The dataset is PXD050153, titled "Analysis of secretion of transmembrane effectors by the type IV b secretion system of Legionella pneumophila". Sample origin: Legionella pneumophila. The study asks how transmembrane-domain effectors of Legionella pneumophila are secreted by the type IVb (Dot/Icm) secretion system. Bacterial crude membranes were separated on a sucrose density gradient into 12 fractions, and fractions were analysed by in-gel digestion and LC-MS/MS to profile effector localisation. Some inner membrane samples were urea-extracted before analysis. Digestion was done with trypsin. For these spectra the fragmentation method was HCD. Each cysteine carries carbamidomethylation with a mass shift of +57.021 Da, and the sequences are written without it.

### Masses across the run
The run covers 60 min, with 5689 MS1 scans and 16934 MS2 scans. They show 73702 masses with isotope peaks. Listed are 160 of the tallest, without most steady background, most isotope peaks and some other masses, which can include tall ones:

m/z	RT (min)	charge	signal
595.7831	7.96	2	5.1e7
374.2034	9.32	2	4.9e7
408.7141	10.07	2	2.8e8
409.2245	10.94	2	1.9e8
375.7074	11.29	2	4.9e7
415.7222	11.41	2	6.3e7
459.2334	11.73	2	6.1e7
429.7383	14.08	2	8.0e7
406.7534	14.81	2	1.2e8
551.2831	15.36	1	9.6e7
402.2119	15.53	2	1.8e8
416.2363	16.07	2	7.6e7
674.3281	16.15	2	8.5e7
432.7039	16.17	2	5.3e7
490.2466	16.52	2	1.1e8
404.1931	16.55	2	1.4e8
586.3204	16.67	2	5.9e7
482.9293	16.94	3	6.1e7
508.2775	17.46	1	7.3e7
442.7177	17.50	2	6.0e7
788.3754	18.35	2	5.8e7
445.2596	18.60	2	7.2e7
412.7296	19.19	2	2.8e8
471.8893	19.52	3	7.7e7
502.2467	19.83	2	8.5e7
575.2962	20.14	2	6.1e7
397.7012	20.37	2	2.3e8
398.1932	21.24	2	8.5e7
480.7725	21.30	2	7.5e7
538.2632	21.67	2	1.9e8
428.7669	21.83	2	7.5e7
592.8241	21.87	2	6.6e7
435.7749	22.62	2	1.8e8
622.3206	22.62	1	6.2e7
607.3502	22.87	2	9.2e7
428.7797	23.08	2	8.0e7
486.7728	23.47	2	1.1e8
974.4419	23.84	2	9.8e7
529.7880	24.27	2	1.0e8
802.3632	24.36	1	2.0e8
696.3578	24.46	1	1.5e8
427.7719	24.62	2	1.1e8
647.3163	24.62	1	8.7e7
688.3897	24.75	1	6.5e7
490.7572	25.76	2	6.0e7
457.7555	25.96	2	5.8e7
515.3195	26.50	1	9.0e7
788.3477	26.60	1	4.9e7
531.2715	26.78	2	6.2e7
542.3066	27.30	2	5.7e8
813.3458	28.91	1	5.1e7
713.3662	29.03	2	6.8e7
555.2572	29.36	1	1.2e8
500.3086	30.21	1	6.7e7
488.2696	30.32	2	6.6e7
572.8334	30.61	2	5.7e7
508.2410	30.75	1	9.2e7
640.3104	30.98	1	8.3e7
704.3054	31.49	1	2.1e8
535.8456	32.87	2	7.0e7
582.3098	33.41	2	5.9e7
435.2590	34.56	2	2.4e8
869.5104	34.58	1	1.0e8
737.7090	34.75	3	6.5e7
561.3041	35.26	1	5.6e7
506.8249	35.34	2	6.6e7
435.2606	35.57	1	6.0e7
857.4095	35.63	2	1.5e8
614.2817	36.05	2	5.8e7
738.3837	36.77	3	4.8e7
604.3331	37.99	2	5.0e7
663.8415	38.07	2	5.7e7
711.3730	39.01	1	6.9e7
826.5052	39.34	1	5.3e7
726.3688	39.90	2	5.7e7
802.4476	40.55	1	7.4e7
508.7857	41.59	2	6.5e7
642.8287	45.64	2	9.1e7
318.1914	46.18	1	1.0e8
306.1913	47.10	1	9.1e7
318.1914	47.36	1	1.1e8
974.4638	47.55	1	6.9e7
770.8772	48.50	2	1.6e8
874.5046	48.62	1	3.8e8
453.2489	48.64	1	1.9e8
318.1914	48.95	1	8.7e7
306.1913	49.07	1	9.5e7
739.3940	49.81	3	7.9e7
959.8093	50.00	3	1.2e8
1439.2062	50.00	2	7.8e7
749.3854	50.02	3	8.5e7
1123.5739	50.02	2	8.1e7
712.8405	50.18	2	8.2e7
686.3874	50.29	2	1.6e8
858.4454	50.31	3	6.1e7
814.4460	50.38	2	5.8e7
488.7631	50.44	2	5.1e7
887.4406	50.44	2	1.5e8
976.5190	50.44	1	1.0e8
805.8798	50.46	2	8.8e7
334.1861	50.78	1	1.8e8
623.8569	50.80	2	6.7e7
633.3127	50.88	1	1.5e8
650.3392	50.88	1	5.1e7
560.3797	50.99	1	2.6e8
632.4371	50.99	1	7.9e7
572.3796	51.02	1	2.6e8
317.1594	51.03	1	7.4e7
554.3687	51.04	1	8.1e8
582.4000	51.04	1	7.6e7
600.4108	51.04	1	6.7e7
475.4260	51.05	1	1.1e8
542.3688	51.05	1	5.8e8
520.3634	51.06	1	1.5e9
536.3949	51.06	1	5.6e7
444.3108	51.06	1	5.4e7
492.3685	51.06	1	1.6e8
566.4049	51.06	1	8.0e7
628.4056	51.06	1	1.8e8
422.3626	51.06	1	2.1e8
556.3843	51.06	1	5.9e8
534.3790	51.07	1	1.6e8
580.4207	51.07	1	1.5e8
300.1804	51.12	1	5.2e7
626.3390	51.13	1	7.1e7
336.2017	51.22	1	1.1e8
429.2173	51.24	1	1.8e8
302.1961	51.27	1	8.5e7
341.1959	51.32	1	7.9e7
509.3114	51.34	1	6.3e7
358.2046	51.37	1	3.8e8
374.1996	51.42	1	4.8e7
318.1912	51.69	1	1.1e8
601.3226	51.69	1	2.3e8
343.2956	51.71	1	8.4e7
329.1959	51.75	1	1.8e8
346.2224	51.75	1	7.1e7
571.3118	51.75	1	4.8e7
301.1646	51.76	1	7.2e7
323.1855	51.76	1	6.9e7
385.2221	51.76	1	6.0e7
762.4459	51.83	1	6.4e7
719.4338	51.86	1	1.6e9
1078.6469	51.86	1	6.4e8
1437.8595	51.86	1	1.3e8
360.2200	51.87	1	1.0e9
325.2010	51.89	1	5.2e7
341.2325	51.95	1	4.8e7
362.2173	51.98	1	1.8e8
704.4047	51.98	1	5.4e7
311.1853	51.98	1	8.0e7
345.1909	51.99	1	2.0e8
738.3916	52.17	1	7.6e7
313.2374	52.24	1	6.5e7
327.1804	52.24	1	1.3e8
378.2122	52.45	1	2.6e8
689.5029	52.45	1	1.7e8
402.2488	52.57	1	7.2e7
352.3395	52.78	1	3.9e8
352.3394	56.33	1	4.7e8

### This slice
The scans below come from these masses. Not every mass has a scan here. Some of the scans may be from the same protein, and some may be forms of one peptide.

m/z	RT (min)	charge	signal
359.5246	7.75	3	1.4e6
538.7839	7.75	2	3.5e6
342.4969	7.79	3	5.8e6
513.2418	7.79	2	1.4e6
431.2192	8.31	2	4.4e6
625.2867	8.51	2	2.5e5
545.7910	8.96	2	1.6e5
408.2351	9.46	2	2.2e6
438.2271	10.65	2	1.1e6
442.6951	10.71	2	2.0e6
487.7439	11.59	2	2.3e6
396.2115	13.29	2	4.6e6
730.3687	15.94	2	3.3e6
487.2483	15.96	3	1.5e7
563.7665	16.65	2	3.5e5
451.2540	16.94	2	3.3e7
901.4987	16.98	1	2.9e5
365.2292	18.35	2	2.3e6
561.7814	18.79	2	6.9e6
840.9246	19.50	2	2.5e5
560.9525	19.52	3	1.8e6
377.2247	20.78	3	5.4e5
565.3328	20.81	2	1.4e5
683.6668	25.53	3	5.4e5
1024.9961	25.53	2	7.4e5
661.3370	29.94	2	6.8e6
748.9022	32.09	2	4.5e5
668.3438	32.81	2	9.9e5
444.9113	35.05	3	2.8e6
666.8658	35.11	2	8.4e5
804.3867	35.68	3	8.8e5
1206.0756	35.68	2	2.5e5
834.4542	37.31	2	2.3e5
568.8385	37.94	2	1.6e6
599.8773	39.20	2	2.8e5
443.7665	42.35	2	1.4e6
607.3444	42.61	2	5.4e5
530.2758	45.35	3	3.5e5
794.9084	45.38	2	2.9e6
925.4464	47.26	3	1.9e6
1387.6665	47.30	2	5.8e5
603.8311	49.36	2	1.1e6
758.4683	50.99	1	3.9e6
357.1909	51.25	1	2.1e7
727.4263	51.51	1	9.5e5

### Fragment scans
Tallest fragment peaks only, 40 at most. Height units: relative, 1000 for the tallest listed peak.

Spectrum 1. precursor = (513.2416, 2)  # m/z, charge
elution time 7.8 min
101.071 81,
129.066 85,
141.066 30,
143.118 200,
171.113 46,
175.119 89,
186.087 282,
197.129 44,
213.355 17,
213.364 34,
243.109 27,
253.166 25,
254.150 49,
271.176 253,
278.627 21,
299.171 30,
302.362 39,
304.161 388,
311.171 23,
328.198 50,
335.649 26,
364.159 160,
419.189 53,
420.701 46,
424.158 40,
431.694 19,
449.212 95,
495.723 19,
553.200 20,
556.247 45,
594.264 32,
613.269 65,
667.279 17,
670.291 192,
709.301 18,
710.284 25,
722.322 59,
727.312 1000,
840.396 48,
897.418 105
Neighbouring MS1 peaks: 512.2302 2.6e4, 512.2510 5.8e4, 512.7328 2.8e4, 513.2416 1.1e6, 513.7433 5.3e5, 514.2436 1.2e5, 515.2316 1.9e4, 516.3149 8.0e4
First choice: GAGLGGGHDER - high
Fragment annotation:
101.071  a2
129.066  b2
143.118  GL-CO internal
171.113  GL internal
175.119  y1
186.087  b3
271.176  a4
299.171  b4
304.161  y2
335.649  y6 2+
364.159  y7 2+
419.189  y3
420.701  y8 2+
449.212  y9 2+
556.247  y4
613.269  y5
670.291  y6
709.301  y7-H2O
710.284  y7-NH3
722.322  b9
727.312  y7
840.396  y8
897.418  y9

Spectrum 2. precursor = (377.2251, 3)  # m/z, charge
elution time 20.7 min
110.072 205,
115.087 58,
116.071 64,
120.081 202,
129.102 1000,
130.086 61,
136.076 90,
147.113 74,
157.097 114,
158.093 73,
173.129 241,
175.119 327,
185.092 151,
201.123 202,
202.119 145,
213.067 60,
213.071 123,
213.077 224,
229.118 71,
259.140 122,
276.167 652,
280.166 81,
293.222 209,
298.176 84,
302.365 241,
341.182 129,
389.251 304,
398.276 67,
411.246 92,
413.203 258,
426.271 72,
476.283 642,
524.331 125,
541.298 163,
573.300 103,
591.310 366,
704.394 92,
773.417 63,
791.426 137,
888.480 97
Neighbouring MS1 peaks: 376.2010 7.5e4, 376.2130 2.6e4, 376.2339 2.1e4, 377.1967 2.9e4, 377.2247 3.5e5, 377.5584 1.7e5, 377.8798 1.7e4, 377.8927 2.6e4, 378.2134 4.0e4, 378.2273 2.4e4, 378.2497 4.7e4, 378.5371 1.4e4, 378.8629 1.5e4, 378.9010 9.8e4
First choice: IKPSLDSITR - high
Fragment annotation:
157.097  PS-CO internal
158.093  y1-NH3
173.129  SL-CO internal
175.119  y1
185.092  PS internal
201.123  SL internal
229.118  LD internal
259.140  y2-NH3
276.167  y2
280.166  PSL-H2O internal
298.176  PSL internal
389.251  y3
398.276  a4
413.203  PSLD internal
426.271  b4
476.283  y4
573.300  y5-H2O
591.310  y5
704.394  y6
773.417  y7-H2O
791.426  y7
888.480  y8

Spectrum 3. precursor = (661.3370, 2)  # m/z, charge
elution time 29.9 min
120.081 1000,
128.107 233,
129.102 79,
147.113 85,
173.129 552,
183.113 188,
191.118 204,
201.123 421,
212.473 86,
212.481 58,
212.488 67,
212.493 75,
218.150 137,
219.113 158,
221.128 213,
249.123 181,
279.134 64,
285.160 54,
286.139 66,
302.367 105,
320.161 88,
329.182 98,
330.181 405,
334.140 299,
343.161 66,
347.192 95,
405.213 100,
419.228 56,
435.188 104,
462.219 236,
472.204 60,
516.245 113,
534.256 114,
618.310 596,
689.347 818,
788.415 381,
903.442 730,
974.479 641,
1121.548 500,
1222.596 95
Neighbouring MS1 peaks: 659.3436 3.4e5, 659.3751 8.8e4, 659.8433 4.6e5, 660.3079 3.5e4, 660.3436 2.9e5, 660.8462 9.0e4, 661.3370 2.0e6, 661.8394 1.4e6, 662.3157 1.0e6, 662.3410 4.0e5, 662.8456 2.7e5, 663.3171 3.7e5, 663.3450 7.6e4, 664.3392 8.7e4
First choice: VTFADVAGVDEAK - high
Fragment annotation:
120.081  Imm-F
129.102  y1-H2O
147.113  y1
173.129  a2
183.113  b2-H2O
191.118  FA-CO internal
201.123  b2
218.150  y2
219.113  FA internal
221.128  TF-CO internal
249.123  TF internal
286.139  ADV internal
320.161  TFA internal
329.182  y3-H2O
330.181  b3-H2O
334.140  FAD internal
343.161  DVAG internal
347.192  y3
419.228  b4
435.188  TFAD internal
462.219  y4
516.245  b5-H2O
534.256  b5
618.310  y6
689.347  y7
788.415  y8
903.442  y9
974.479  y10
1121.548  y11
1222.596  y12

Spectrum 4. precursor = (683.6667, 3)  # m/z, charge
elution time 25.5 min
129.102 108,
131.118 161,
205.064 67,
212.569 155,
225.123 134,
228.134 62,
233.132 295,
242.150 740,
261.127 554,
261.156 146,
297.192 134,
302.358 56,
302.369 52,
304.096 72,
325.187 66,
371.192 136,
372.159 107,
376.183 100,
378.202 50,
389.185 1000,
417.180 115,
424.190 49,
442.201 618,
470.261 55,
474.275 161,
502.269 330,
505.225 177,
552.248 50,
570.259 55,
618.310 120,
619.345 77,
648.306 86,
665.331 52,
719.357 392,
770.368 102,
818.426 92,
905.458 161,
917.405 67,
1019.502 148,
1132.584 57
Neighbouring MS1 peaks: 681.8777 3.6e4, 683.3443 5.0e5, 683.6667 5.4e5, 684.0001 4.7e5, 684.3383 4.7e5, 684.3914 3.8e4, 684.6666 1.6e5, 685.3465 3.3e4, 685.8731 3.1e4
First choice: LQEVDQGM(+15.99)INSVTIEDNK - high
Fragment annotation:
129.102  y1-H2O
225.123  b2-NH3
242.150  b2
261.156  y2
371.192  b3
376.183  y3
470.261  b4
505.225  y4
618.310  y5
719.357  y6
770.368  b7
818.426  y7
905.458  y8
917.405  b8
1019.502  y9
1132.584  y10

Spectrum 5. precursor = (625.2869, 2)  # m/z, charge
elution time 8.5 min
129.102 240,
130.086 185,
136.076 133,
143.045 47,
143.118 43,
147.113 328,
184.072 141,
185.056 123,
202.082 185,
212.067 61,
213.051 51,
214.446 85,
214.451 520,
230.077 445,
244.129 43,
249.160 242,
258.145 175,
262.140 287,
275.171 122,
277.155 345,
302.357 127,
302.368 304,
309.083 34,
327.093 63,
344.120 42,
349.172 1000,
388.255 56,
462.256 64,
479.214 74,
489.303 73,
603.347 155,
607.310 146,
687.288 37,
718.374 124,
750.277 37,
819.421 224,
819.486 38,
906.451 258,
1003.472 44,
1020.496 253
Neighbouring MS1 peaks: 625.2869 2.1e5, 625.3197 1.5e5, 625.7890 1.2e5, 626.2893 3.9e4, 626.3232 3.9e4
First choice: NDNSTDNTLQK - high
Fragment annotation:
129.102  y1-H2O
130.086  y1-NH3
147.113  y1
202.082  a2
212.067  b2-H2O
213.051  b2-NH3
230.077  b2
258.145  y2-NH3
275.171  y2
327.093  b3-NH3
344.120  b3
388.255  y3
489.303  y4
603.347  y5
718.374  y6
819.421  y7
906.451  y8
1003.472  y9-NH3
1020.496  y9

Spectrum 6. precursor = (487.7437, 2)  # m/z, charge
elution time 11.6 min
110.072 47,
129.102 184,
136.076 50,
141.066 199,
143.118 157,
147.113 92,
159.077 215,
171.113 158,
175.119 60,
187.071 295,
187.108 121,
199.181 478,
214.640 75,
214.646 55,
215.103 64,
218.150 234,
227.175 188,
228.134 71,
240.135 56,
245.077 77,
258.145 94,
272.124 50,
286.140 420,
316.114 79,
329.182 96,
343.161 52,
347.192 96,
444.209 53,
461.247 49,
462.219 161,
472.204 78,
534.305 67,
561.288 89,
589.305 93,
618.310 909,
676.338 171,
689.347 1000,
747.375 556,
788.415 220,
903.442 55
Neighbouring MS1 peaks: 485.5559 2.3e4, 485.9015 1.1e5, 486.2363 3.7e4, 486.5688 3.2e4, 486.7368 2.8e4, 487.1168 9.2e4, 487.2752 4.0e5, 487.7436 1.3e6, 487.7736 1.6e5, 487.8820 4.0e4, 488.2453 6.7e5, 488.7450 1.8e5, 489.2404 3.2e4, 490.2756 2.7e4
Compared with scan 3, the neutral mass is about 347.19 Da lighter. Recurring here: scan 3's y1, y2, y3, y4, y6, y7, y8 and y9. Shifted by that mass: scan 3's b5 to 187.071 (b2 here).
First choice: ADVAGVDEAK - high
Fragment annotation:
129.102  y1-H2O
143.118  VA-CO internal
147.113  y1
159.077  a2
171.113  VA internal
187.071  b2
187.108  DV-CO internal
215.103  DV internal
218.150  y2
228.134  VAG internal
245.077  DE internal
258.145  a3
272.124  GVD internal
286.140  b3
316.114  DEA internal
329.182  y3-H2O
343.161  DVAG internal
347.192  y3
444.209  y4-H2O
462.219  y4
561.288  y5
618.310  y6
689.347  y7
788.415  y8
903.442  y9

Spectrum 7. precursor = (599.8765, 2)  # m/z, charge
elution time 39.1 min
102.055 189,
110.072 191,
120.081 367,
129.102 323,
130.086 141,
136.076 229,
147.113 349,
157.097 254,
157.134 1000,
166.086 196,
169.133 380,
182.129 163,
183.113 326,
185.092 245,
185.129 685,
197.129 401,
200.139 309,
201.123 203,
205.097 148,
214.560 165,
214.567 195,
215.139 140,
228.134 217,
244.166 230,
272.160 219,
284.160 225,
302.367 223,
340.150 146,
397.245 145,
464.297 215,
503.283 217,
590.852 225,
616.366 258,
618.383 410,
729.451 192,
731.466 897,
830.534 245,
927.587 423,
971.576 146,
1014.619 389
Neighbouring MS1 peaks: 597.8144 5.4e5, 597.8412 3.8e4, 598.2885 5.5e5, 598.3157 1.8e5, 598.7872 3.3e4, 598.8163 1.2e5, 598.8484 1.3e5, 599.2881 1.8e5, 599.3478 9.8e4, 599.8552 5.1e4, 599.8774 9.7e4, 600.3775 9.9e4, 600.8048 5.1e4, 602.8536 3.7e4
First choice: AISPVLSSLAIK - high
Fragment annotation:
129.102  y1-H2O
130.086  y1-NH3
147.113  y1
157.097  SP-CO internal
157.134  a2
169.133  PV-CO internal
183.113  IS-H2O internal
185.092  SP internal
185.129  b2
197.129  PV internal
201.123  IS internal
244.166  a3
272.160  b3
284.160  SPV internal
397.245  ISPV internal
464.297  y9 2+
618.383  y6
731.466  y7
830.534  y8
927.587  y9
1014.619  y10
Another precursor seems to contribute: QVELLLNIEK (2+), giving b2 228.134, y4 503.283, y5 616.366, y6 729.451, y8 971.576

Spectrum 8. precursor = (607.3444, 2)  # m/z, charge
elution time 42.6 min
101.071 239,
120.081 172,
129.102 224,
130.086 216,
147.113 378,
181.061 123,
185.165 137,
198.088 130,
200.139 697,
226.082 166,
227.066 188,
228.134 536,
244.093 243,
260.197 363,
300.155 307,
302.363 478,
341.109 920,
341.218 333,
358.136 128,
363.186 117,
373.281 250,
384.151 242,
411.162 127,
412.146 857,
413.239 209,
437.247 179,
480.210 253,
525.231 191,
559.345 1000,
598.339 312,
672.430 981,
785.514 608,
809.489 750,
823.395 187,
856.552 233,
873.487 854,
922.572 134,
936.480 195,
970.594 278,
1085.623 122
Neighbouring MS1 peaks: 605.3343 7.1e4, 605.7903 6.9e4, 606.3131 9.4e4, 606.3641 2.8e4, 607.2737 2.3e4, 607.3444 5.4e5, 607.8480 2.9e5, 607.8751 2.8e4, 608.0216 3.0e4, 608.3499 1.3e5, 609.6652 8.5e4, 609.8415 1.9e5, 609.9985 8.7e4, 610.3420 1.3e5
First choice: QDNALLGELLK - high
Fragment annotation:
101.071  a1
129.102  y1-H2O
130.086  y1-NH3
147.113  y1
226.082  b2-H2O
227.066  b2-NH3
244.093  b2
260.197  y2
300.155  LGE internal
341.109  b3-NH3
358.136  b3
373.281  y3
411.162  b4-H2O
412.146  b4-NH3
413.239  LLGE internal
525.231  b5-NH3
559.345  y5
598.339  parent-H2O 2+
672.430  y6
785.514  y7
823.395  b8-H2O
856.552  y8
936.480  b9-H2O
970.594  y9
1085.623  y10

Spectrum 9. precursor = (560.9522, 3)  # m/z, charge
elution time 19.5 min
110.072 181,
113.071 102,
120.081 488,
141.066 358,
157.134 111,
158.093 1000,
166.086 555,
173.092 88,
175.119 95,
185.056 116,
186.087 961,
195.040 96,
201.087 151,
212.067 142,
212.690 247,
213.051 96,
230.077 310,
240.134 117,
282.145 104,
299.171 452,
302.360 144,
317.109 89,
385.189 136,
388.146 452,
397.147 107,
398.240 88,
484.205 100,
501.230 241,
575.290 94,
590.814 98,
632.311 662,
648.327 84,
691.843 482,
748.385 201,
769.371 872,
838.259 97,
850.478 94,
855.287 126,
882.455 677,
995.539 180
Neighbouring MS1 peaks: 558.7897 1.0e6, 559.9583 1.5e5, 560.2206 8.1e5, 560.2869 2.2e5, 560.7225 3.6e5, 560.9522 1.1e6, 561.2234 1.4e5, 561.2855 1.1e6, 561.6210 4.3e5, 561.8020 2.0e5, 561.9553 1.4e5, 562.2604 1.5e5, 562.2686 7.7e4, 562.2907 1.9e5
First choice: NAISDNAIIHGSAQNR - high
Fragment annotation:
110.072  Imm-H
158.093  a2
175.119  y1
186.087  b2
230.077  DN internal
282.145  b3-NH3
299.171  b3
317.109  SDN internal
385.189  y7 2+
388.146  SDNA internal
484.205  b5-NH3
501.230  b5
575.290  y5
590.814  y11 2+
632.311  y6
648.327  y12 2+
691.843  y13 2+
748.385  y14 2+
769.371  y7
882.455  y8
995.539  y9

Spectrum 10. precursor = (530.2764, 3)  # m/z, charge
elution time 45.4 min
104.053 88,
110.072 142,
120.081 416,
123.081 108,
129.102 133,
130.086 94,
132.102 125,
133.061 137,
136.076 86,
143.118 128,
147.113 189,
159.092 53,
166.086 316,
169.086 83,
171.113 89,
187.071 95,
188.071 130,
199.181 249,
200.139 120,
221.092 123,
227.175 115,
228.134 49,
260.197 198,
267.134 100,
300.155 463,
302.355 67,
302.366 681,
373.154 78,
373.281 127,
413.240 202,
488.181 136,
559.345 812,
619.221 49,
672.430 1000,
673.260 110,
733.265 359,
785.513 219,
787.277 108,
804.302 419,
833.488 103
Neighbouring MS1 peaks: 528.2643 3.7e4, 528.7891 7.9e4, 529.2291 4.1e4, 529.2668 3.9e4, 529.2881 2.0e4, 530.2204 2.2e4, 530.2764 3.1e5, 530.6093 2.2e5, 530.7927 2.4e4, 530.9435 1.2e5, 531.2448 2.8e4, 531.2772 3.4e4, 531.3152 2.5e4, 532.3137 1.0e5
Relative to scan 8, the neutral mass is about 375.13 Da heavier. Shared peaks include that scan's y1, y2, y3, y5, y6 and y7. Shifted by that mass: that scan's b2 to 619.221 (b5 here), b3 to 733.265 (b6 here).
First choice: M(+15.99)PMQDNALLGELLK - low; alternatively MPM(+15.99)QDNALLGELLK - low
Positional isomers that this scan does not fully resolve.
Fragment annotation (top candidate):
104.053  Imm-M
129.102  y1-H2O
130.086  y1-NH3
143.118  LG-CO internal
147.113  y1
171.113  LG internal
187.071  GE internal
199.181  LL-CO internal
227.175  LL internal
260.197  y2
300.155  LGE internal
373.281  y3
413.240  LLGE internal
559.345  y5
619.221  b5
672.430  y6
733.265  b6
785.513  y7
787.277  b7-NH3
804.302  b7

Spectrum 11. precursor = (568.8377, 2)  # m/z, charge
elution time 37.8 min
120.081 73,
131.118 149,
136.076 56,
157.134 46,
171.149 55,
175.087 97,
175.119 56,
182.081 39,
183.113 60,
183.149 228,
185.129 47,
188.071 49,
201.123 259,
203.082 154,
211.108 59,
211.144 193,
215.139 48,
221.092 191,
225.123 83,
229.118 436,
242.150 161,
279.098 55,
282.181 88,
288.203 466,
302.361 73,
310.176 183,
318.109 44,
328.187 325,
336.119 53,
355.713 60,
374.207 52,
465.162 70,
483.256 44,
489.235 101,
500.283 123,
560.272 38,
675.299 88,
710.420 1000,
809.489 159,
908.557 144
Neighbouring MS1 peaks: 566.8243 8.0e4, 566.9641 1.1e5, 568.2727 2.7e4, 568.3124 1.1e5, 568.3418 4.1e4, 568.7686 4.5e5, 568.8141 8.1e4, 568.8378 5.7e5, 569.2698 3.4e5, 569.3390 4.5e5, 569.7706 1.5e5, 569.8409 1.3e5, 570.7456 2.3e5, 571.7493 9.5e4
First choice: Q(+0.98)VVVPLPDIR - high
Fragment annotation:
175.119  y1
183.149  PL-CO internal
201.123  a2
211.108  b2-H2O
211.144  PL internal
229.118  b2
288.203  y2
310.176  b3-H2O
328.187  b3
355.713  y6 2+
483.256  y4-NH3
500.283  y4
710.420  y6
809.489  y7
908.557  y8

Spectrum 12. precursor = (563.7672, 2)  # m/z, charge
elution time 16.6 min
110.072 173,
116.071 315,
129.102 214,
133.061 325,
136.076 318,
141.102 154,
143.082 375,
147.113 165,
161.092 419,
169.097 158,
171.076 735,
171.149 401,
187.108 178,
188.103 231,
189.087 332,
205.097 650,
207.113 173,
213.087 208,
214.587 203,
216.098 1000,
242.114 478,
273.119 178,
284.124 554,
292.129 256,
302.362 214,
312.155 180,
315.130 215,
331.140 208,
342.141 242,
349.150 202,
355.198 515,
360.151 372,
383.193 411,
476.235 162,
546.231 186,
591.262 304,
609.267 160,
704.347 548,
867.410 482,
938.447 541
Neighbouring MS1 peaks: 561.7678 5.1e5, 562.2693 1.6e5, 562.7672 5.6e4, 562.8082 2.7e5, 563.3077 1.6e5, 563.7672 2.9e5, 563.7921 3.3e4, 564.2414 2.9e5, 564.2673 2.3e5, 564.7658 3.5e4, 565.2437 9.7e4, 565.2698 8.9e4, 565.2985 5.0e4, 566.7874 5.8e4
First choice: STAYLDEAEK - high
Fragment annotation:
129.102  y1-H2O
136.076  Imm-Y
147.113  y1
161.092  a2
171.076  b2-H2O
189.087  b2
242.114  b3-H2O
476.235  y4
591.262  y5
704.347  y6
867.410  y7
938.447  y8

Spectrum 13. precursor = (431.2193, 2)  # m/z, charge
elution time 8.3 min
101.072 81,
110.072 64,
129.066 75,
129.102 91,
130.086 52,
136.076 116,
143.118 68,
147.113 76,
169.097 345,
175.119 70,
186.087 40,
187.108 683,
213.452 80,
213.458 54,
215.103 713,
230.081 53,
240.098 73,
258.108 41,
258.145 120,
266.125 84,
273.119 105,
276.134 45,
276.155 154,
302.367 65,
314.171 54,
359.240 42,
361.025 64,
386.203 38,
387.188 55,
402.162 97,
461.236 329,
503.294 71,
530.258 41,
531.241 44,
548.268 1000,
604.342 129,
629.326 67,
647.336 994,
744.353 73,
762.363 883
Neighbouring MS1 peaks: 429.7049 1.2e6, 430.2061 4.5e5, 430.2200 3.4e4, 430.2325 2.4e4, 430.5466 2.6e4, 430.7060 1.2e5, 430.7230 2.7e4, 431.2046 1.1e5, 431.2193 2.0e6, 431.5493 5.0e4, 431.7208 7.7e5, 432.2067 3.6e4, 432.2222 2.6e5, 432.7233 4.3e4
First choice: VDVSGQEK - high
Fragment annotation:
101.072  Imm-Q
129.102  y1-H2O
130.086  y1-NH3
147.113  y1
186.087  GQ internal
187.108  a2
215.103  b2
240.098  QE-H2O internal
258.108  QE internal
258.145  y2-H2O
266.125  y5-NH3 2+
273.119  SGQ internal
276.155  y2
314.171  b3
386.203  y3-H2O
387.188  y3-NH3
402.162  SGQE internal
461.236  y4
530.258  y5-H2O
531.241  y5-NH3
548.268  y5
629.326  y6-H2O
647.336  y6
744.353  y7-H2O
762.363  y7

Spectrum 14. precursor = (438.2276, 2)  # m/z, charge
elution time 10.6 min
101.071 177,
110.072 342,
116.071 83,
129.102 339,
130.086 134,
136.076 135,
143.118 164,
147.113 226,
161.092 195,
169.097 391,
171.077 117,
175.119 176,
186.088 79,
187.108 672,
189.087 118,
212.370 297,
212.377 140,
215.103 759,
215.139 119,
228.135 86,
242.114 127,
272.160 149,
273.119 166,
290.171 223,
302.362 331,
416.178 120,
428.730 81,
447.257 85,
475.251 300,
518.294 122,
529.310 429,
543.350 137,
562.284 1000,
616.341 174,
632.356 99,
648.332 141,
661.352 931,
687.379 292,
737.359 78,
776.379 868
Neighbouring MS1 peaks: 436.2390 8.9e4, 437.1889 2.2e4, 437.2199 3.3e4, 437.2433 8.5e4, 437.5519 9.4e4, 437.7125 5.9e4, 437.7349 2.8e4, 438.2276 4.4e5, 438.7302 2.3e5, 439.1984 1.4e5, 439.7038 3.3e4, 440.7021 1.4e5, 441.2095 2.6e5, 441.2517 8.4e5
Against scan 13, this peptide measures about 14.02 Da heavier. Recurring here: that scan's b2 and y1. Moved by the same mass: that scan's y2 to 290.171, y4 to 475.251, y5 to 562.284, y6 to 661.352, y7 to 776.379.
First choice: VDVSGQE(+14.02)K - fairly high
Fragment annotation:
101.071  Imm-Q
129.102  y1-H2O
130.086  y1-NH3
147.113  y1
186.088  GQ internal
187.108  a2
215.103  b2
272.160  y2-H2O
273.119  SGQ internal
290.171  y2
416.178  SGQE(+14.02) internal
475.251  y4
562.284  y5
661.352  y6
776.379  y7

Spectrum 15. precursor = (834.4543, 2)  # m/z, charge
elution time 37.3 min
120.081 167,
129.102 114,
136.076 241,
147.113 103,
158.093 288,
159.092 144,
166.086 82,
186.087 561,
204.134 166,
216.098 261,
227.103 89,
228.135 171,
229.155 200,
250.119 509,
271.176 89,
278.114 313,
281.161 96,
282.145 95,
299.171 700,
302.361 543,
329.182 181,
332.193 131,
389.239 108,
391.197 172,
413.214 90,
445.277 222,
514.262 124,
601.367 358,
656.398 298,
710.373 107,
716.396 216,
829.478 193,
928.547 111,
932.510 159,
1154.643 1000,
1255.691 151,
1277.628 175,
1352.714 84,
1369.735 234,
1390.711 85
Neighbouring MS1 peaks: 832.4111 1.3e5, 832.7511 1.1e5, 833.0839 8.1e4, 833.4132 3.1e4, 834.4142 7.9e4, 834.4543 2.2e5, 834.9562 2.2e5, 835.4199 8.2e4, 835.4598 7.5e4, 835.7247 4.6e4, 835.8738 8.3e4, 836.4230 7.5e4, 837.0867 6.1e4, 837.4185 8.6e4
First choice: NALNTPEVIDGVIQGK - high
Fragment annotation:
129.102  y1-H2O
147.113  y1
158.093  a2
186.087  b2
204.134  y2
216.098  NT internal
227.103  PE internal
228.135  LN internal
271.176  a3
281.161  b3-H2O
282.145  b3-NH3
299.171  b3
329.182  LNT internal
332.193  y3
413.214  b4
445.277  y4
514.262  b5
601.367  y6
716.396  y7
829.478  y8
928.547  y9
1154.643  y11
1255.691  y12
1352.714  y13-NH3
1369.735  y13

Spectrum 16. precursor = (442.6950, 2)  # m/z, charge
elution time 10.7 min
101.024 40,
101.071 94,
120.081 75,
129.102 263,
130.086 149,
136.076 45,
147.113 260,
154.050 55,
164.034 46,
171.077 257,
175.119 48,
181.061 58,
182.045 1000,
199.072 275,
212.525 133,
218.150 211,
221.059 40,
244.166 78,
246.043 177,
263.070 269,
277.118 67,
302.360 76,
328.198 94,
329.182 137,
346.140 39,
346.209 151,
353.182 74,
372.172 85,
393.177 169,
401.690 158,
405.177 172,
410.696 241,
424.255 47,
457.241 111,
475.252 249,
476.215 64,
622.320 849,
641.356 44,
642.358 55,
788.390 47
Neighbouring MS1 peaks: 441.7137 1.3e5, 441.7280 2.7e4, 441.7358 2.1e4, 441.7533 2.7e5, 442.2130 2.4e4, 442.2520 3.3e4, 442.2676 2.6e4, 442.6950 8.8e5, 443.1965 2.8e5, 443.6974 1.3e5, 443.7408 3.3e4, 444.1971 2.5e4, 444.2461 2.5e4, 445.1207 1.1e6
First choice: DM(+15.99)FEQAK - high
Fragment annotation:
101.071  Imm-Q
120.081  Imm-F
129.102  y1-H2O
130.086  y1-NH3
147.113  y1
199.072  b2-CH4SO
218.150  y2
263.070  b2
328.198  y3-H2O
329.182  y3-NH3
346.140  b3-CH4SO
346.209  y3
405.177  FEQ internal
410.696  parent-CH4SO 2+
457.241  y4-H2O
475.252  y4
476.215  FEQA internal
622.320  y5

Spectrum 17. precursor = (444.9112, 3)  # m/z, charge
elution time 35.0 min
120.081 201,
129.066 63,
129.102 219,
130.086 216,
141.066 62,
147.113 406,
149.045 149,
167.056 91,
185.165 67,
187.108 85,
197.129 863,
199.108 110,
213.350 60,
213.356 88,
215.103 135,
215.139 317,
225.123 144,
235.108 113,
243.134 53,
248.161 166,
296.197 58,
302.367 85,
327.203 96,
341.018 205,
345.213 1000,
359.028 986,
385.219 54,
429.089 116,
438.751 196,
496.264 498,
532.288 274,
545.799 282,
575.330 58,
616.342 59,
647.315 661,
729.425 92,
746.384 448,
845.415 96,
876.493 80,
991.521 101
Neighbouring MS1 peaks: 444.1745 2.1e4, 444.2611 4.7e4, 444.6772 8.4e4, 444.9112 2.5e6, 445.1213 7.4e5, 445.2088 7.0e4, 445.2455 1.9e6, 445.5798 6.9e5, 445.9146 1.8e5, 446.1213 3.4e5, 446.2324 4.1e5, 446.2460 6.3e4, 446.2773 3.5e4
First choice: ELVDFLRDPTK - high
Fragment annotation:
120.081  Imm-F
129.102  y1-H2O
130.086  y1-NH3
147.113  y1
187.108  VD-CO internal
199.108  PT internal
215.103  VD internal
215.139  a2
225.123  b2-H2O
243.134  b2
248.161  y2
327.203  y3-H2O
345.213  y3
385.219  LRD internal
438.751  y7 2+
496.264  y8 2+
532.288  DFLR internal
545.799  y9 2+
616.342  y5
729.425  y6
876.493  y7
991.521  y8

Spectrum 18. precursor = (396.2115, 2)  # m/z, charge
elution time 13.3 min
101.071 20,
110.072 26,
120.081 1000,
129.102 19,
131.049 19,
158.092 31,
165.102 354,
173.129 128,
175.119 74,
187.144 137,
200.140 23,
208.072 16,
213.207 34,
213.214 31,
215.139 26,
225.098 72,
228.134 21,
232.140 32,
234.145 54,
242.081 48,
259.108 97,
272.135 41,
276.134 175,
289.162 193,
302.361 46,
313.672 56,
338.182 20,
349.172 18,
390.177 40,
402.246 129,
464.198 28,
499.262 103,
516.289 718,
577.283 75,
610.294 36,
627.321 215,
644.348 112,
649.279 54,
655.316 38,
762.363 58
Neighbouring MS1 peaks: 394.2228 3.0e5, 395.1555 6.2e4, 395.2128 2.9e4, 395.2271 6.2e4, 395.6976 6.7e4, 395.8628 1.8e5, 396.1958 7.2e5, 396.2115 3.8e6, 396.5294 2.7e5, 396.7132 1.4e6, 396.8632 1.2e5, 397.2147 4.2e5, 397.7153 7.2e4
First choice: FQNLGGR - high
Fragment annotation:
101.071  Imm-Q
120.081  Imm-F
158.092  y1-NH3
175.119  y1
200.140  NL-CO internal
228.134  NL internal
232.140  y2
259.108  b2-NH3
272.135  y3-NH3
276.134  b2
289.162  y3
390.177  b3
402.246  y4
499.262  y5-NH3
516.289  y5
627.321  y6-NH3
644.348  y6

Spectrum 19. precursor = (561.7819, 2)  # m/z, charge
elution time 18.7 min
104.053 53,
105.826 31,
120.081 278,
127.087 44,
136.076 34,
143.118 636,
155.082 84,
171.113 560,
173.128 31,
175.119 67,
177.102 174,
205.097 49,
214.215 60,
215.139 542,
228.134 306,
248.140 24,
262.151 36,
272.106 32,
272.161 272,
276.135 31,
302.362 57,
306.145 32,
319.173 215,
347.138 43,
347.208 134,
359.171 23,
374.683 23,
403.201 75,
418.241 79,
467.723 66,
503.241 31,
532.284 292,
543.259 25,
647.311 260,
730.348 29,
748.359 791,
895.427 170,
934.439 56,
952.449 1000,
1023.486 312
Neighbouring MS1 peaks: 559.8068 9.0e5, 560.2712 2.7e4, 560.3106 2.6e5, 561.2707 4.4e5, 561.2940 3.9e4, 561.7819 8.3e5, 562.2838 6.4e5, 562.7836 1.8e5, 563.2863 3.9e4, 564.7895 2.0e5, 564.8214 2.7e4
First choice: VAGFTDNVGSR - high
Fragment annotation:
120.081  Imm-F
143.118  a2
171.113  b2
175.119  y1
177.102  GF-CO internal
205.097  GF internal
228.134  b3
262.151  y2
276.135  AGF internal
306.145  GFT internal
319.173  y3
374.683  y7 2+
418.241  y4
467.723  y9-H2O 2+
503.241  y10-H2O 2+
532.284  y5
647.311  y6
730.348  y7-H2O
748.359  y7
895.427  y8
934.439  y9-H2O
952.449  y9
1023.486  y10

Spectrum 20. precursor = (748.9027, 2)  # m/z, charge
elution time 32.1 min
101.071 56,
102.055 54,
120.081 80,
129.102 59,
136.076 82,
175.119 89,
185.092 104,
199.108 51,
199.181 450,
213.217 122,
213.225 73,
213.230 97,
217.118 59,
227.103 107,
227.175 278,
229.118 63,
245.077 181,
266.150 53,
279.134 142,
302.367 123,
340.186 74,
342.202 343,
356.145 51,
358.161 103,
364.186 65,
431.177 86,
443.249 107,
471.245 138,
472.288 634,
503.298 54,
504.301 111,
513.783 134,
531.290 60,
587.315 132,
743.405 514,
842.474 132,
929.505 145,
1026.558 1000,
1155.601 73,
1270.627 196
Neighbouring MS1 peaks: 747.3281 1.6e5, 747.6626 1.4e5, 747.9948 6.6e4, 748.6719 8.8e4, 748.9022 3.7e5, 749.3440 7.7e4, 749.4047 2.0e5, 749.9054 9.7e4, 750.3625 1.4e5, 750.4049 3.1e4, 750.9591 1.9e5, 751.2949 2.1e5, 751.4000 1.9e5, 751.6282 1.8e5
First choice: LLDEPSVGVDPISR - high
Fragment annotation:
102.055  Imm-E
175.119  y1
185.092  PS internal
199.108  EP-CO internal
199.181  a2
227.103  EP internal
227.175  b2
229.118  LD internal
245.077  DE internal
342.202  b3
358.161  LDE internal
443.249  a4
471.245  b4
472.288  y4
513.783  y10 2+
587.315  y5
743.405  y7
842.474  y8
929.505  y9
1026.558  y10
1155.601  y11
1270.627  y12

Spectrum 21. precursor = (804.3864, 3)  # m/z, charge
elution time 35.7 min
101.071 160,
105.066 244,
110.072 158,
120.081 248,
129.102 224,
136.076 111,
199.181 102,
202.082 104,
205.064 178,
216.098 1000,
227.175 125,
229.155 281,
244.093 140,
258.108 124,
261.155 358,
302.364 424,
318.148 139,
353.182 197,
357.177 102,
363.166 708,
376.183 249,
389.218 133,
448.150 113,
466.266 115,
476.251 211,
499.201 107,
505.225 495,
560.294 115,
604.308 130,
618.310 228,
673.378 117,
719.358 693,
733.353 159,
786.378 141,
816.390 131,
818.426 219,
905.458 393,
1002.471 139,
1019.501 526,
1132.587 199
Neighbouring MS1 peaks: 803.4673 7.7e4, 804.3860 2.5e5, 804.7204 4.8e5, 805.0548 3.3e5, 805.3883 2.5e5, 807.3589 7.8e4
Relative to scan 4, the neutral mass is about 362.16 Da heavier. Recurring here: that scan's y3, y4, y5, y6, y7, y8, y9 and y10. Shifted by that mass: that scan's b2 to 604.308 (b5 here), b3 to 733.353 (b6 here).
First choice: SQFLQEVDQGM(+15.99)INSVTIEDNK - high
Fragment annotation:
101.071  Imm-Q
120.081  Imm-F
129.102  y1-H2O
202.082  NS internal
205.064  GM(+15.99) internal
216.098  b2
244.093  DQ internal
258.108  QE internal
261.155  y2
318.148  GM(+15.99)I internal
357.177  QEV internal
363.166  b3
376.183  y3
389.218  QFL internal
448.150  DQGM(+15.99) internal
476.251  b4
505.225  y4
604.308  b5
618.310  y5
719.358  y6
733.353  b6
818.426  y7
905.458  y8
1002.471  y9-NH3
1019.501  y9
1132.587  y10

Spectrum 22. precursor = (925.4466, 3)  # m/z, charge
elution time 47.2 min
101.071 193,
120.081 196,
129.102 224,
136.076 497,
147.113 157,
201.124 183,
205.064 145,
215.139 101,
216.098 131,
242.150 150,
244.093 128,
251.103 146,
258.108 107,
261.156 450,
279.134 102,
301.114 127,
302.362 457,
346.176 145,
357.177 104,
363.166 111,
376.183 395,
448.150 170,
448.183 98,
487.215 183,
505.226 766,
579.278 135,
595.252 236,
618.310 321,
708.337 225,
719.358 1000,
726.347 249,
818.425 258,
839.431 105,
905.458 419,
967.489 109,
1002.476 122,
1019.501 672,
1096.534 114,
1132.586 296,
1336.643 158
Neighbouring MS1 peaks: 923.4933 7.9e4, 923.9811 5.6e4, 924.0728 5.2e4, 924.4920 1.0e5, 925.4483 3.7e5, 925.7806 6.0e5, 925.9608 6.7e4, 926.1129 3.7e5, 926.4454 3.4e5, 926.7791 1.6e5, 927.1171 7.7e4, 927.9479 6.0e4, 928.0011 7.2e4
Compared with scan 21, the neutral mass is about 363.18 Da heavier. Shared peaks include scan 21's y3, y4, y5, y6, y7, y8, y9 and y10. Moved by the same mass: that scan's b2 to 579.278 (b5 here), b3 to 726.347 (b6 here), b4 to 839.431 (b7 here), b5 to 967.489 (b8 here), b6 to 1096.534 (b9 here).
First choice: ISYSQFLQEVDQGM(+15.99)INSVTIEDNK - high
Fragment annotation:
101.071  Imm-Q
120.081  Imm-F
129.102  y1-H2O
136.076  Imm-Y
147.113  y1
201.124  b2
205.064  GM(+15.99) internal
215.139  TI internal
216.098  SQ internal
242.150  LQ internal
244.093  DQ internal
251.103  SY internal
258.108  QE internal
261.156  y2
301.114  DQG internal
346.176  b3-H2O
357.177  QEV internal
363.166  SQF internal
376.183  y3
448.150  DQGM(+15.99) internal
487.215  y4-H2O
505.226  y4
579.278  b5
618.310  y5
708.337  b6-H2O
719.358  y6
726.347  b6
818.425  y7
839.431  b7
905.458  y8
967.489  b8
1002.476  y9-NH3
1019.501  y9
1096.534  b9
1132.586  y10
1336.643  y12

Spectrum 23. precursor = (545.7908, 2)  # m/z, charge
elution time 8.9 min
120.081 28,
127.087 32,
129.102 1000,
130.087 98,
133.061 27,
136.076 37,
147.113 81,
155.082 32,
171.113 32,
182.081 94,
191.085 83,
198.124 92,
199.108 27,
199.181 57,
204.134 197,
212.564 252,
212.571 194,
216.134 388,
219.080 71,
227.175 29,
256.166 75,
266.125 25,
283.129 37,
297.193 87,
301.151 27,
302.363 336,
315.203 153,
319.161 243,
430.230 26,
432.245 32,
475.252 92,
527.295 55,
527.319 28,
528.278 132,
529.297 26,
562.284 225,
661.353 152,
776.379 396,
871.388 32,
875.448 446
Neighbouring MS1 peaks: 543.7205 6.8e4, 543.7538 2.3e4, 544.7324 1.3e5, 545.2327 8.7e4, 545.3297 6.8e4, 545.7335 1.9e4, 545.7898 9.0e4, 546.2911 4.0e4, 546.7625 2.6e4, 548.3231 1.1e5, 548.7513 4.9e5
Relative to scan 14, the neutral mass is about 215.13 Da heavier. Recurring here: scan 14's y1, y4, y5, y6 and y7. Moved by the same mass: that scan's b2 to 430.230 (b4 here).
First choice: SKVDVSGQE(+14.02)K - fairly high
Fragment annotation:
129.102  y1-H2O
130.087  y1-NH3
147.113  y1
198.124  b2-H2O
199.108  b2-NH3
216.134  b2
297.193  b3-H2O
315.203  b3
430.230  b4
475.252  y4
529.297  b5
562.284  y5
661.353  y6
776.379  y7
875.448  y8

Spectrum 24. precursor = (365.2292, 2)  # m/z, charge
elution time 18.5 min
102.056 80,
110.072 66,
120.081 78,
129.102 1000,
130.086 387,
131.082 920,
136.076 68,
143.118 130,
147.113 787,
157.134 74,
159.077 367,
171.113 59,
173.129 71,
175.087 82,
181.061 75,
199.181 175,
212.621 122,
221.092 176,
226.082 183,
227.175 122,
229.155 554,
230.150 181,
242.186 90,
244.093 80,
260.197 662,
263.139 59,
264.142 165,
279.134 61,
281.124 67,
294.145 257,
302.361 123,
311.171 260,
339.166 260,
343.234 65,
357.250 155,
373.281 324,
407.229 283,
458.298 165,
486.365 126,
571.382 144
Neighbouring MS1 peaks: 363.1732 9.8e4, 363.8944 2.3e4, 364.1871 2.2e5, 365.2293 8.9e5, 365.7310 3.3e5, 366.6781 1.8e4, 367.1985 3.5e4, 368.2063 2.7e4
First choice: SALTKPL - fairly high
Fragment annotation:
131.082  a2
159.077  b2
229.155  y2
343.234  LTK internal
357.250  y3
458.298  y4
571.382  y5

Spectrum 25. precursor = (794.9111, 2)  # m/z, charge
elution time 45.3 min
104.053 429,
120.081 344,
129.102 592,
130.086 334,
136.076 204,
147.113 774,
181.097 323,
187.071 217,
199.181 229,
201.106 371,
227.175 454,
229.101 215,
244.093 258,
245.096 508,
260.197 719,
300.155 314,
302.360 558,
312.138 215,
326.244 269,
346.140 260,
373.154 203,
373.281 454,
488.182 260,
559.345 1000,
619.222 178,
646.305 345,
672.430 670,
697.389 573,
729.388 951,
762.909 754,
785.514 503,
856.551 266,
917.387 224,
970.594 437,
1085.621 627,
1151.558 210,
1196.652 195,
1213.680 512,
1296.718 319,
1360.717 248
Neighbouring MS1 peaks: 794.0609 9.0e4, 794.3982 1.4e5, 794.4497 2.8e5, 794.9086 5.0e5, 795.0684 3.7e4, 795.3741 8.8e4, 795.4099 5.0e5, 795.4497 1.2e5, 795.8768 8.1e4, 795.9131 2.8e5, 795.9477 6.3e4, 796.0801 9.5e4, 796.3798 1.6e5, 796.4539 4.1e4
Relative to scan 8, this peptide measures about 375.13 Da heavier. Shared peaks include that scan's y2, y3, y5, y6, y7, y8, y9 and y10. Shifted by that mass: scan 8's b2 to 619.222 (b5 here).
First choice: MPM(+15.99)QDNALLGELLK - high
Fragment annotation:
104.053  Imm-M
129.102  y1-H2O
130.086  y1-NH3
147.113  y1
187.071  GE internal
199.181  LL-CO internal
201.106  a2
227.175  LL internal
229.101  b2
244.093  QD internal
245.096  PM(+15.99) internal
260.197  y2
300.155  LGE internal
312.138  b3-CH4SO
373.154  PM(+15.99)Q internal
373.281  y3
488.182  PM(+15.99)QD internal
559.345  y5
619.222  b5
672.430  y6
697.389  y13-CH4SO 2+
729.388  y13 2+
762.909  parent-CH4SO 2+
785.514  y7
856.551  y8
917.387  b8
970.594  y9
1085.621  y10
1196.652  y11-NH3
1213.680  y11
1296.718  y12-CH4SO
1360.717  y12

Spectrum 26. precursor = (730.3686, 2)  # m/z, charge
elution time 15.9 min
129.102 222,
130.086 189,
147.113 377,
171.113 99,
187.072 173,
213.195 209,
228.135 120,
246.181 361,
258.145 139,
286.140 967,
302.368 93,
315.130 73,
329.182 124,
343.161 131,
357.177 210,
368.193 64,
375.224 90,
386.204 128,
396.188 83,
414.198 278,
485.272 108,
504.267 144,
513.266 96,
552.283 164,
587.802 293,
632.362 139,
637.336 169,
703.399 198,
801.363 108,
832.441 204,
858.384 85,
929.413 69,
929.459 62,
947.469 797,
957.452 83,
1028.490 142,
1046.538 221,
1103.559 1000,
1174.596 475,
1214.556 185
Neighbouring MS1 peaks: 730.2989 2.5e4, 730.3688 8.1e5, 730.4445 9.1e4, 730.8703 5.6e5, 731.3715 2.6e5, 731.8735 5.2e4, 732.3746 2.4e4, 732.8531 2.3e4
Against scan 6, this peptide measures about 485.25 Da heavier. Recurring here: scan 6's b2, b3 and y1. Shifted by that mass: scan 6's y2 to 703.399 (y6 here), y3 to 832.441 (y7 here), y4 to 947.469 (y8 here), y5 to 1046.538 (y9 here), y6 to 1103.559 (y10 here).
First choice: ADVAGVDEAKEEVK - high
Fragment annotation:
129.102  y1-H2O
130.086  y1-NH3
147.113  y1
171.113  VA internal
187.072  b2
228.135  VAG internal
246.181  y2
258.145  a3
286.140  b3
329.182  a4
343.161  DVAG internal
357.177  b4
375.224  y3
386.204  a5
396.188  b5-H2O
414.198  b5
485.272  a6
504.267  y4
513.266  b6
552.283  y10 2+
587.802  y11 2+
632.362  y5
637.336  y12 2+
703.399  y6
832.441  y7
929.459  y8-H2O
947.469  y8
1046.538  y9
1103.559  y10
1174.596  y11
1214.556  b12

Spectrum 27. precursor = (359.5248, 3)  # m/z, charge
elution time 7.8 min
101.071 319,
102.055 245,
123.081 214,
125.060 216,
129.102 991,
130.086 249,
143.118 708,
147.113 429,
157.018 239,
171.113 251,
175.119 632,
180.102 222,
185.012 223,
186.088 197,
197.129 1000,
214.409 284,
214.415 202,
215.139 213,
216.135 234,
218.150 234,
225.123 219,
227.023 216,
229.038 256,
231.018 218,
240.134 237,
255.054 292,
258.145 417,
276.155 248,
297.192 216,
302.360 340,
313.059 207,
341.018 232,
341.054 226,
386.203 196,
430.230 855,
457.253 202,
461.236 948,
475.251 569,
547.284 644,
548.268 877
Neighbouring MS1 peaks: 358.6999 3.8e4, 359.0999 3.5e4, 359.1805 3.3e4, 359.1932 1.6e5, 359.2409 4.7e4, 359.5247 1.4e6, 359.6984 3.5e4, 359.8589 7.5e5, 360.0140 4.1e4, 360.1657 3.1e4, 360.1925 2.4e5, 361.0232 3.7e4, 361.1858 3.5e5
Against scan 23, this peptide measures about 14.01 Da lighter. The peaks in common include that scan's b2, b4 and y1. Moved by the same mass: that scan's y4 to 461.236, y5 to 548.268.
First choice: SKVDVSGQEK - high
Fragment annotation:
101.071  Imm-Q
102.055  Imm-E
129.102  y1-H2O
130.086  y1-NH3
147.113  y1
216.135  b2
258.145  y2-H2O
276.155  y2
297.192  b3-H2O
386.203  y3-H2O
430.230  b4
461.236  y4
548.268  y5

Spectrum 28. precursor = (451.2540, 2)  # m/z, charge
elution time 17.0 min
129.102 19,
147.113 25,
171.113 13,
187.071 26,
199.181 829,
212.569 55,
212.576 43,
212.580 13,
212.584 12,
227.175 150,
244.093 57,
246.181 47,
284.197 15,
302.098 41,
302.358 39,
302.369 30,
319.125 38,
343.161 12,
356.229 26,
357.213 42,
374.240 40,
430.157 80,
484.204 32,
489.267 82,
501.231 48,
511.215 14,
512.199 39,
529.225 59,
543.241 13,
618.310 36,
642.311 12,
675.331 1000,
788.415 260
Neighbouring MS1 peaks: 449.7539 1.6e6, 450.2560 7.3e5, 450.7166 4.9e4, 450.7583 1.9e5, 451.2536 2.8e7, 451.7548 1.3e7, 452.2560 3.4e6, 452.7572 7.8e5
First choice: LLGEDQVK - high
Fragment annotation:
129.102  y1-H2O
147.113  y1
171.113  LG internal
187.071  GE internal
199.181  a2
227.175  b2
244.093  DQ internal
246.181  y2
284.197  b3
302.098  GED internal
343.161  DQV internal
356.229  y3-H2O
357.213  y3-NH3
374.240  y3
430.157  GEDQ internal
489.267  y4
618.310  y5
675.331  y6
788.415  y7

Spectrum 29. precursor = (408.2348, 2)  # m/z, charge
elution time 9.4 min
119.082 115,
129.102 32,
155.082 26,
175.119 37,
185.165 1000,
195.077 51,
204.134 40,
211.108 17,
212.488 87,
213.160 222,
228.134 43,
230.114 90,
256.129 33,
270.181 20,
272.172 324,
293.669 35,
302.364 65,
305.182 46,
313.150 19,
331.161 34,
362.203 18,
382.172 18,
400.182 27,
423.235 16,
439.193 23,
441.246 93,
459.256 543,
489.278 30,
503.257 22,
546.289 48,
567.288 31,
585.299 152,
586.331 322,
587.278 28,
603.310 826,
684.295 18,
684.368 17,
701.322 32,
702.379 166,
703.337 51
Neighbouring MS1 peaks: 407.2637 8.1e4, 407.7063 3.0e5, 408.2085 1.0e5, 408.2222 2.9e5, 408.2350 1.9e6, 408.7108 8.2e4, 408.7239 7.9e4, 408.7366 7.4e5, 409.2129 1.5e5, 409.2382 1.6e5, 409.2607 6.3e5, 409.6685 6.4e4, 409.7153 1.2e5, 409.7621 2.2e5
First choice: LVGSPGTGK - high
Fragment annotation:
129.102  y1-H2O
155.082  PG internal
185.165  a2
204.134  y2
213.160  b2
256.129  PGT internal
270.181  b3
305.182  y3
313.150  PGTG internal
362.203  y4
441.246  y5-H2O
459.256  y5
546.289  y6
585.299  y7-H2O
603.310  y7
684.368  y8-H2O
702.379  y8

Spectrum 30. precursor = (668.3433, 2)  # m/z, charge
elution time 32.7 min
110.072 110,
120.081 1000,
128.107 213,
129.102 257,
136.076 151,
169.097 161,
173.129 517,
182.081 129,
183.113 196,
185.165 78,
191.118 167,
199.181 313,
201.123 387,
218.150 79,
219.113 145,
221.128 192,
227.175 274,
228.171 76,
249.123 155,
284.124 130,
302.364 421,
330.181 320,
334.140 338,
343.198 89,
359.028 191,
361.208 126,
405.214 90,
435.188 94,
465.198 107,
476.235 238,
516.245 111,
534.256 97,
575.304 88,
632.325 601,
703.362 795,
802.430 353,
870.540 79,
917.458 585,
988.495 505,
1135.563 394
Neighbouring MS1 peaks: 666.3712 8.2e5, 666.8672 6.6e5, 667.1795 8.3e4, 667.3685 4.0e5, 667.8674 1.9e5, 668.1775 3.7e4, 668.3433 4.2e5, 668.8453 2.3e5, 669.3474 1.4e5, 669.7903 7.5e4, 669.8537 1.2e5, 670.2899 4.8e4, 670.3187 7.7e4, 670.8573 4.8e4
Relative to scan 3, this peptide measures about 14.01 Da heavier. Recurring here: that scan's b2, b5 and y2. Moved by the same mass: that scan's y3 to 361.208, y4 to 476.235, y6 to 632.325, y7 to 703.362, y8 to 802.430.
First choice: VTFADVAGVDE(+14.02)AK - fairly high
Fragment annotation:
120.081  Imm-F
129.102  y1-H2O
173.129  a2
183.113  b2-H2O
191.118  FA-CO internal
201.123  b2
218.150  y2
219.113  FA internal
221.128  TF-CO internal
249.123  TF internal
330.181  b3-H2O
334.140  FAD internal
343.198  y3-H2O
361.208  y3
435.188  TFAD internal
476.235  y4
516.245  b5-H2O
534.256  b5
575.304  y5
632.325  y6
703.362  y7
802.430  y8
917.458  y9
988.495  y10
1135.563  y11

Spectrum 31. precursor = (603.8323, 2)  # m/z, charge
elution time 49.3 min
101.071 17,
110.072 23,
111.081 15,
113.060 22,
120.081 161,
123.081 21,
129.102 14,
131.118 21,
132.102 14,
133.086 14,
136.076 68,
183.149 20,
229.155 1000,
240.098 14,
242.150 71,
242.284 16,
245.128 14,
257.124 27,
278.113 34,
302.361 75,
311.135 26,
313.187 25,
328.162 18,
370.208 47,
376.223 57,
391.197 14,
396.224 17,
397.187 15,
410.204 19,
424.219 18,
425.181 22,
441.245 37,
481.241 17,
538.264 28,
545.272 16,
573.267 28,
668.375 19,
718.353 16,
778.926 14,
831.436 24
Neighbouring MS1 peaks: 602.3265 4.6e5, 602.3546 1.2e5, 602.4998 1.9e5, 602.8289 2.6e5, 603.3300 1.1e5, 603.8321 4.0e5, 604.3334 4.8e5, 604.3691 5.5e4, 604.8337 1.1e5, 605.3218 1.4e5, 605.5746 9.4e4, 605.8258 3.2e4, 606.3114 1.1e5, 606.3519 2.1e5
First choice: IQQALGGYFPL - high
Fragment annotation:
101.071  Imm-Q
120.081  Imm-F
132.102  y1
136.076  Imm-Y
229.155  y2
242.150  b2
245.128  FP internal
257.124  QQ internal
278.113  GGY internal
313.187  QAL internal
328.162  QQA internal
370.208  b3
376.223  y3
391.197  LGGY internal
424.219  b4-NH3
425.181  GGYF internal
441.245  b4
668.375  b7
831.436  b8

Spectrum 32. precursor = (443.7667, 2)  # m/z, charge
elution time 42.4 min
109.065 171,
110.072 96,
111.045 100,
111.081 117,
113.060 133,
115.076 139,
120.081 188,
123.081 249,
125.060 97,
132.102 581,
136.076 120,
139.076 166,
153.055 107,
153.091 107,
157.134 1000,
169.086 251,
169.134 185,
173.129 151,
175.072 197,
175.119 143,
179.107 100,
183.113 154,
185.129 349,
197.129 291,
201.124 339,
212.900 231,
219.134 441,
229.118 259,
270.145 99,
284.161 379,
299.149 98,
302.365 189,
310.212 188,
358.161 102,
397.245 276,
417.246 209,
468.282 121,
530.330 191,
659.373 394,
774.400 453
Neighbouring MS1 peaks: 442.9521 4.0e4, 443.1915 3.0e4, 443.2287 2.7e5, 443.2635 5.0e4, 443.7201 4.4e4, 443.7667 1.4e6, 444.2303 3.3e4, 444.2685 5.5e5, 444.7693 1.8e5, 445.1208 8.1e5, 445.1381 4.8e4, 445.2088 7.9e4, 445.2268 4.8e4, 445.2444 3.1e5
First choice: AISPVLSSL - high
Fragment annotation:
132.102  y1
157.134  a2
185.129  b2
201.124  y2-H2O
219.134  y2
284.161  SPV internal
310.212  PVL internal
397.245  ISPV internal
468.282  b5

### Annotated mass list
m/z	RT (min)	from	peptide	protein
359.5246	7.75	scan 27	SKVDVSGQEK	ftsH
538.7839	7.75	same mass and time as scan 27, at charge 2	SKVDVSGQEK	ftsH
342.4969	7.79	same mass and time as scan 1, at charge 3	GAGLGGGHDER	ftsH
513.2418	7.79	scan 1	GAGLGGGHDER	ftsH
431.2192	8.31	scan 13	VDVSGQEK	ftsH
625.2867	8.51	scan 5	NDNSTDNTLQK	AsmA domain-containing protein (Q5ZX33)
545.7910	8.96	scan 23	SKVDVSGQE(+14.02)K	ftsH
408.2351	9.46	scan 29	LVGSPGTGK	ftsH
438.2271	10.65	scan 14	VDVSGQE(+14.02)K	ftsH
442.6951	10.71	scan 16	DM(+15.99)FEQAK	ftsH
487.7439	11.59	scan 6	ADVAGVDEAK	ftsH
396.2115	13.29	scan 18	FQNLGGR	ftsH
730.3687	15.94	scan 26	ADVAGVDEAKEEVK	ftsH
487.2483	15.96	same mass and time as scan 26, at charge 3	ADVAGVDEAKEEVK	ftsH
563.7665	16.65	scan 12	STAYLDEAEK	ABC transporter ElsE (Q5ZXS2)
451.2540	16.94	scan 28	LLGEDQVK	ftsH
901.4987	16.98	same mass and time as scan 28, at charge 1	LLGEDQVK	ftsH
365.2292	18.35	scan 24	SALTKPL	AsmA domain-containing protein (Q5ZX33)
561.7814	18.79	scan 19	VAGFTDNVGSR	OmpA family protein (A0AAN5T580)
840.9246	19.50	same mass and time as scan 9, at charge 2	NAISDNAIIHGSAQNR	OmpA family protein (A0AAN5T580)
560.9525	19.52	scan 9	NAISDNAIIHGSAQNR	OmpA family protein (A0AAN5T580)
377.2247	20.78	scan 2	IKPSLDSITR	ABC transporter ElsE (Q5ZXS2)
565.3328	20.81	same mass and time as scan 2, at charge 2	IKPSLDSITR	ABC transporter ElsE (Q5ZXS2)
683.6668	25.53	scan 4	LQEVDQGM(+15.99)INSVTIEDNK	ftsH
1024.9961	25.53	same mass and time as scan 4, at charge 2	LQEVDQGM(+15.99)INSVTIEDNK	ftsH
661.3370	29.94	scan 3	VTFADVAGVDEAK	ftsH
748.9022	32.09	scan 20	LLDEPSVGVDPISR	ABC transporter ElsE (Q5ZXS2)
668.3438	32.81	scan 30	VTFADVAGVDE(+14.02)AK	ftsH
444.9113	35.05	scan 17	ELVDFLRDPTK	ftsH
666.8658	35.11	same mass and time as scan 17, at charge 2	ELVDFLRDPTK	ftsH
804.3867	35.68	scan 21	SQFLQEVDQGM(+15.99)INSVTIEDNK	ftsH
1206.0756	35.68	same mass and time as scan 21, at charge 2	SQFLQEVDQGM(+15.99)INSVTIEDNK	ftsH
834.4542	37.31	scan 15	NALNTPEVIDGVIQGK	ABC transporter ElsE (Q5ZXS2)
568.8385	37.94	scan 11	Q(+0.98)VVVPLPDIR	ftsH
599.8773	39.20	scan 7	AISPVLSSLAIK	AsmA domain-containing protein (Q5ZX33)
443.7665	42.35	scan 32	AISPVLSSL	AsmA domain-containing protein (Q5ZX33)
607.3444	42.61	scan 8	QDNALLGELLK	ftsH
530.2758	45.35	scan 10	M(+15.99)PMQDNALLGELLK (site uncertain)	ftsH
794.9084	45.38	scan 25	MPM(+15.99)QDNALLGELLK	ftsH
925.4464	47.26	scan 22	ISYSQFLQEVDQGM(+15.99)INSVTIEDNK	ftsH
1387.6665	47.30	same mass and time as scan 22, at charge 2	ISYSQFLQEVDQGM(+15.99)INSVTIEDNK	ftsH
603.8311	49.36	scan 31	IQQALGGYFPL	AsmA domain-containing protein (Q5ZX33)
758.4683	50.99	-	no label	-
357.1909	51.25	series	probably a PEG-type polymer or detergent, in a series 44.026 Da apart in neutral mass	-
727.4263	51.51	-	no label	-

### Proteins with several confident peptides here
- Scans 1, 3, 4, 6, 8, 10, 11, 13, 14, 16, 17, 18, 21, 22, 23, 25, 26, 27, 28, 29 and 30: 17 peptides of ATP-dependent zinc metalloprotease FtsH (ftsH, A0AAN5T7W4). These scans cover residues 35-58, 74-97, 145-187, 194-202, 239-245, 265-275 and 320-329 of its 639 residues.
- Scans 2, 12, 15 and 20: 4 peptides of ABC transporter ElsE (lpg0659, Q5ZXS2). These scans cover residues 163-176, 196-205, 251-266 and 277-286 of its 580 residues.
- Scans 5, 7, 24, 31 and 32: 5 peptides of AsmA domain-containing protein (lpg0900, Q5ZX33). These scans cover residues 454-475 and 492-510 of its 522 residues.
- Scans 9 and 19: 2 peptides of OmpA family protein (JBJ86_09025, A0AAN5T580). These scans cover residues 165-175 and 212-227 of its 249 residues.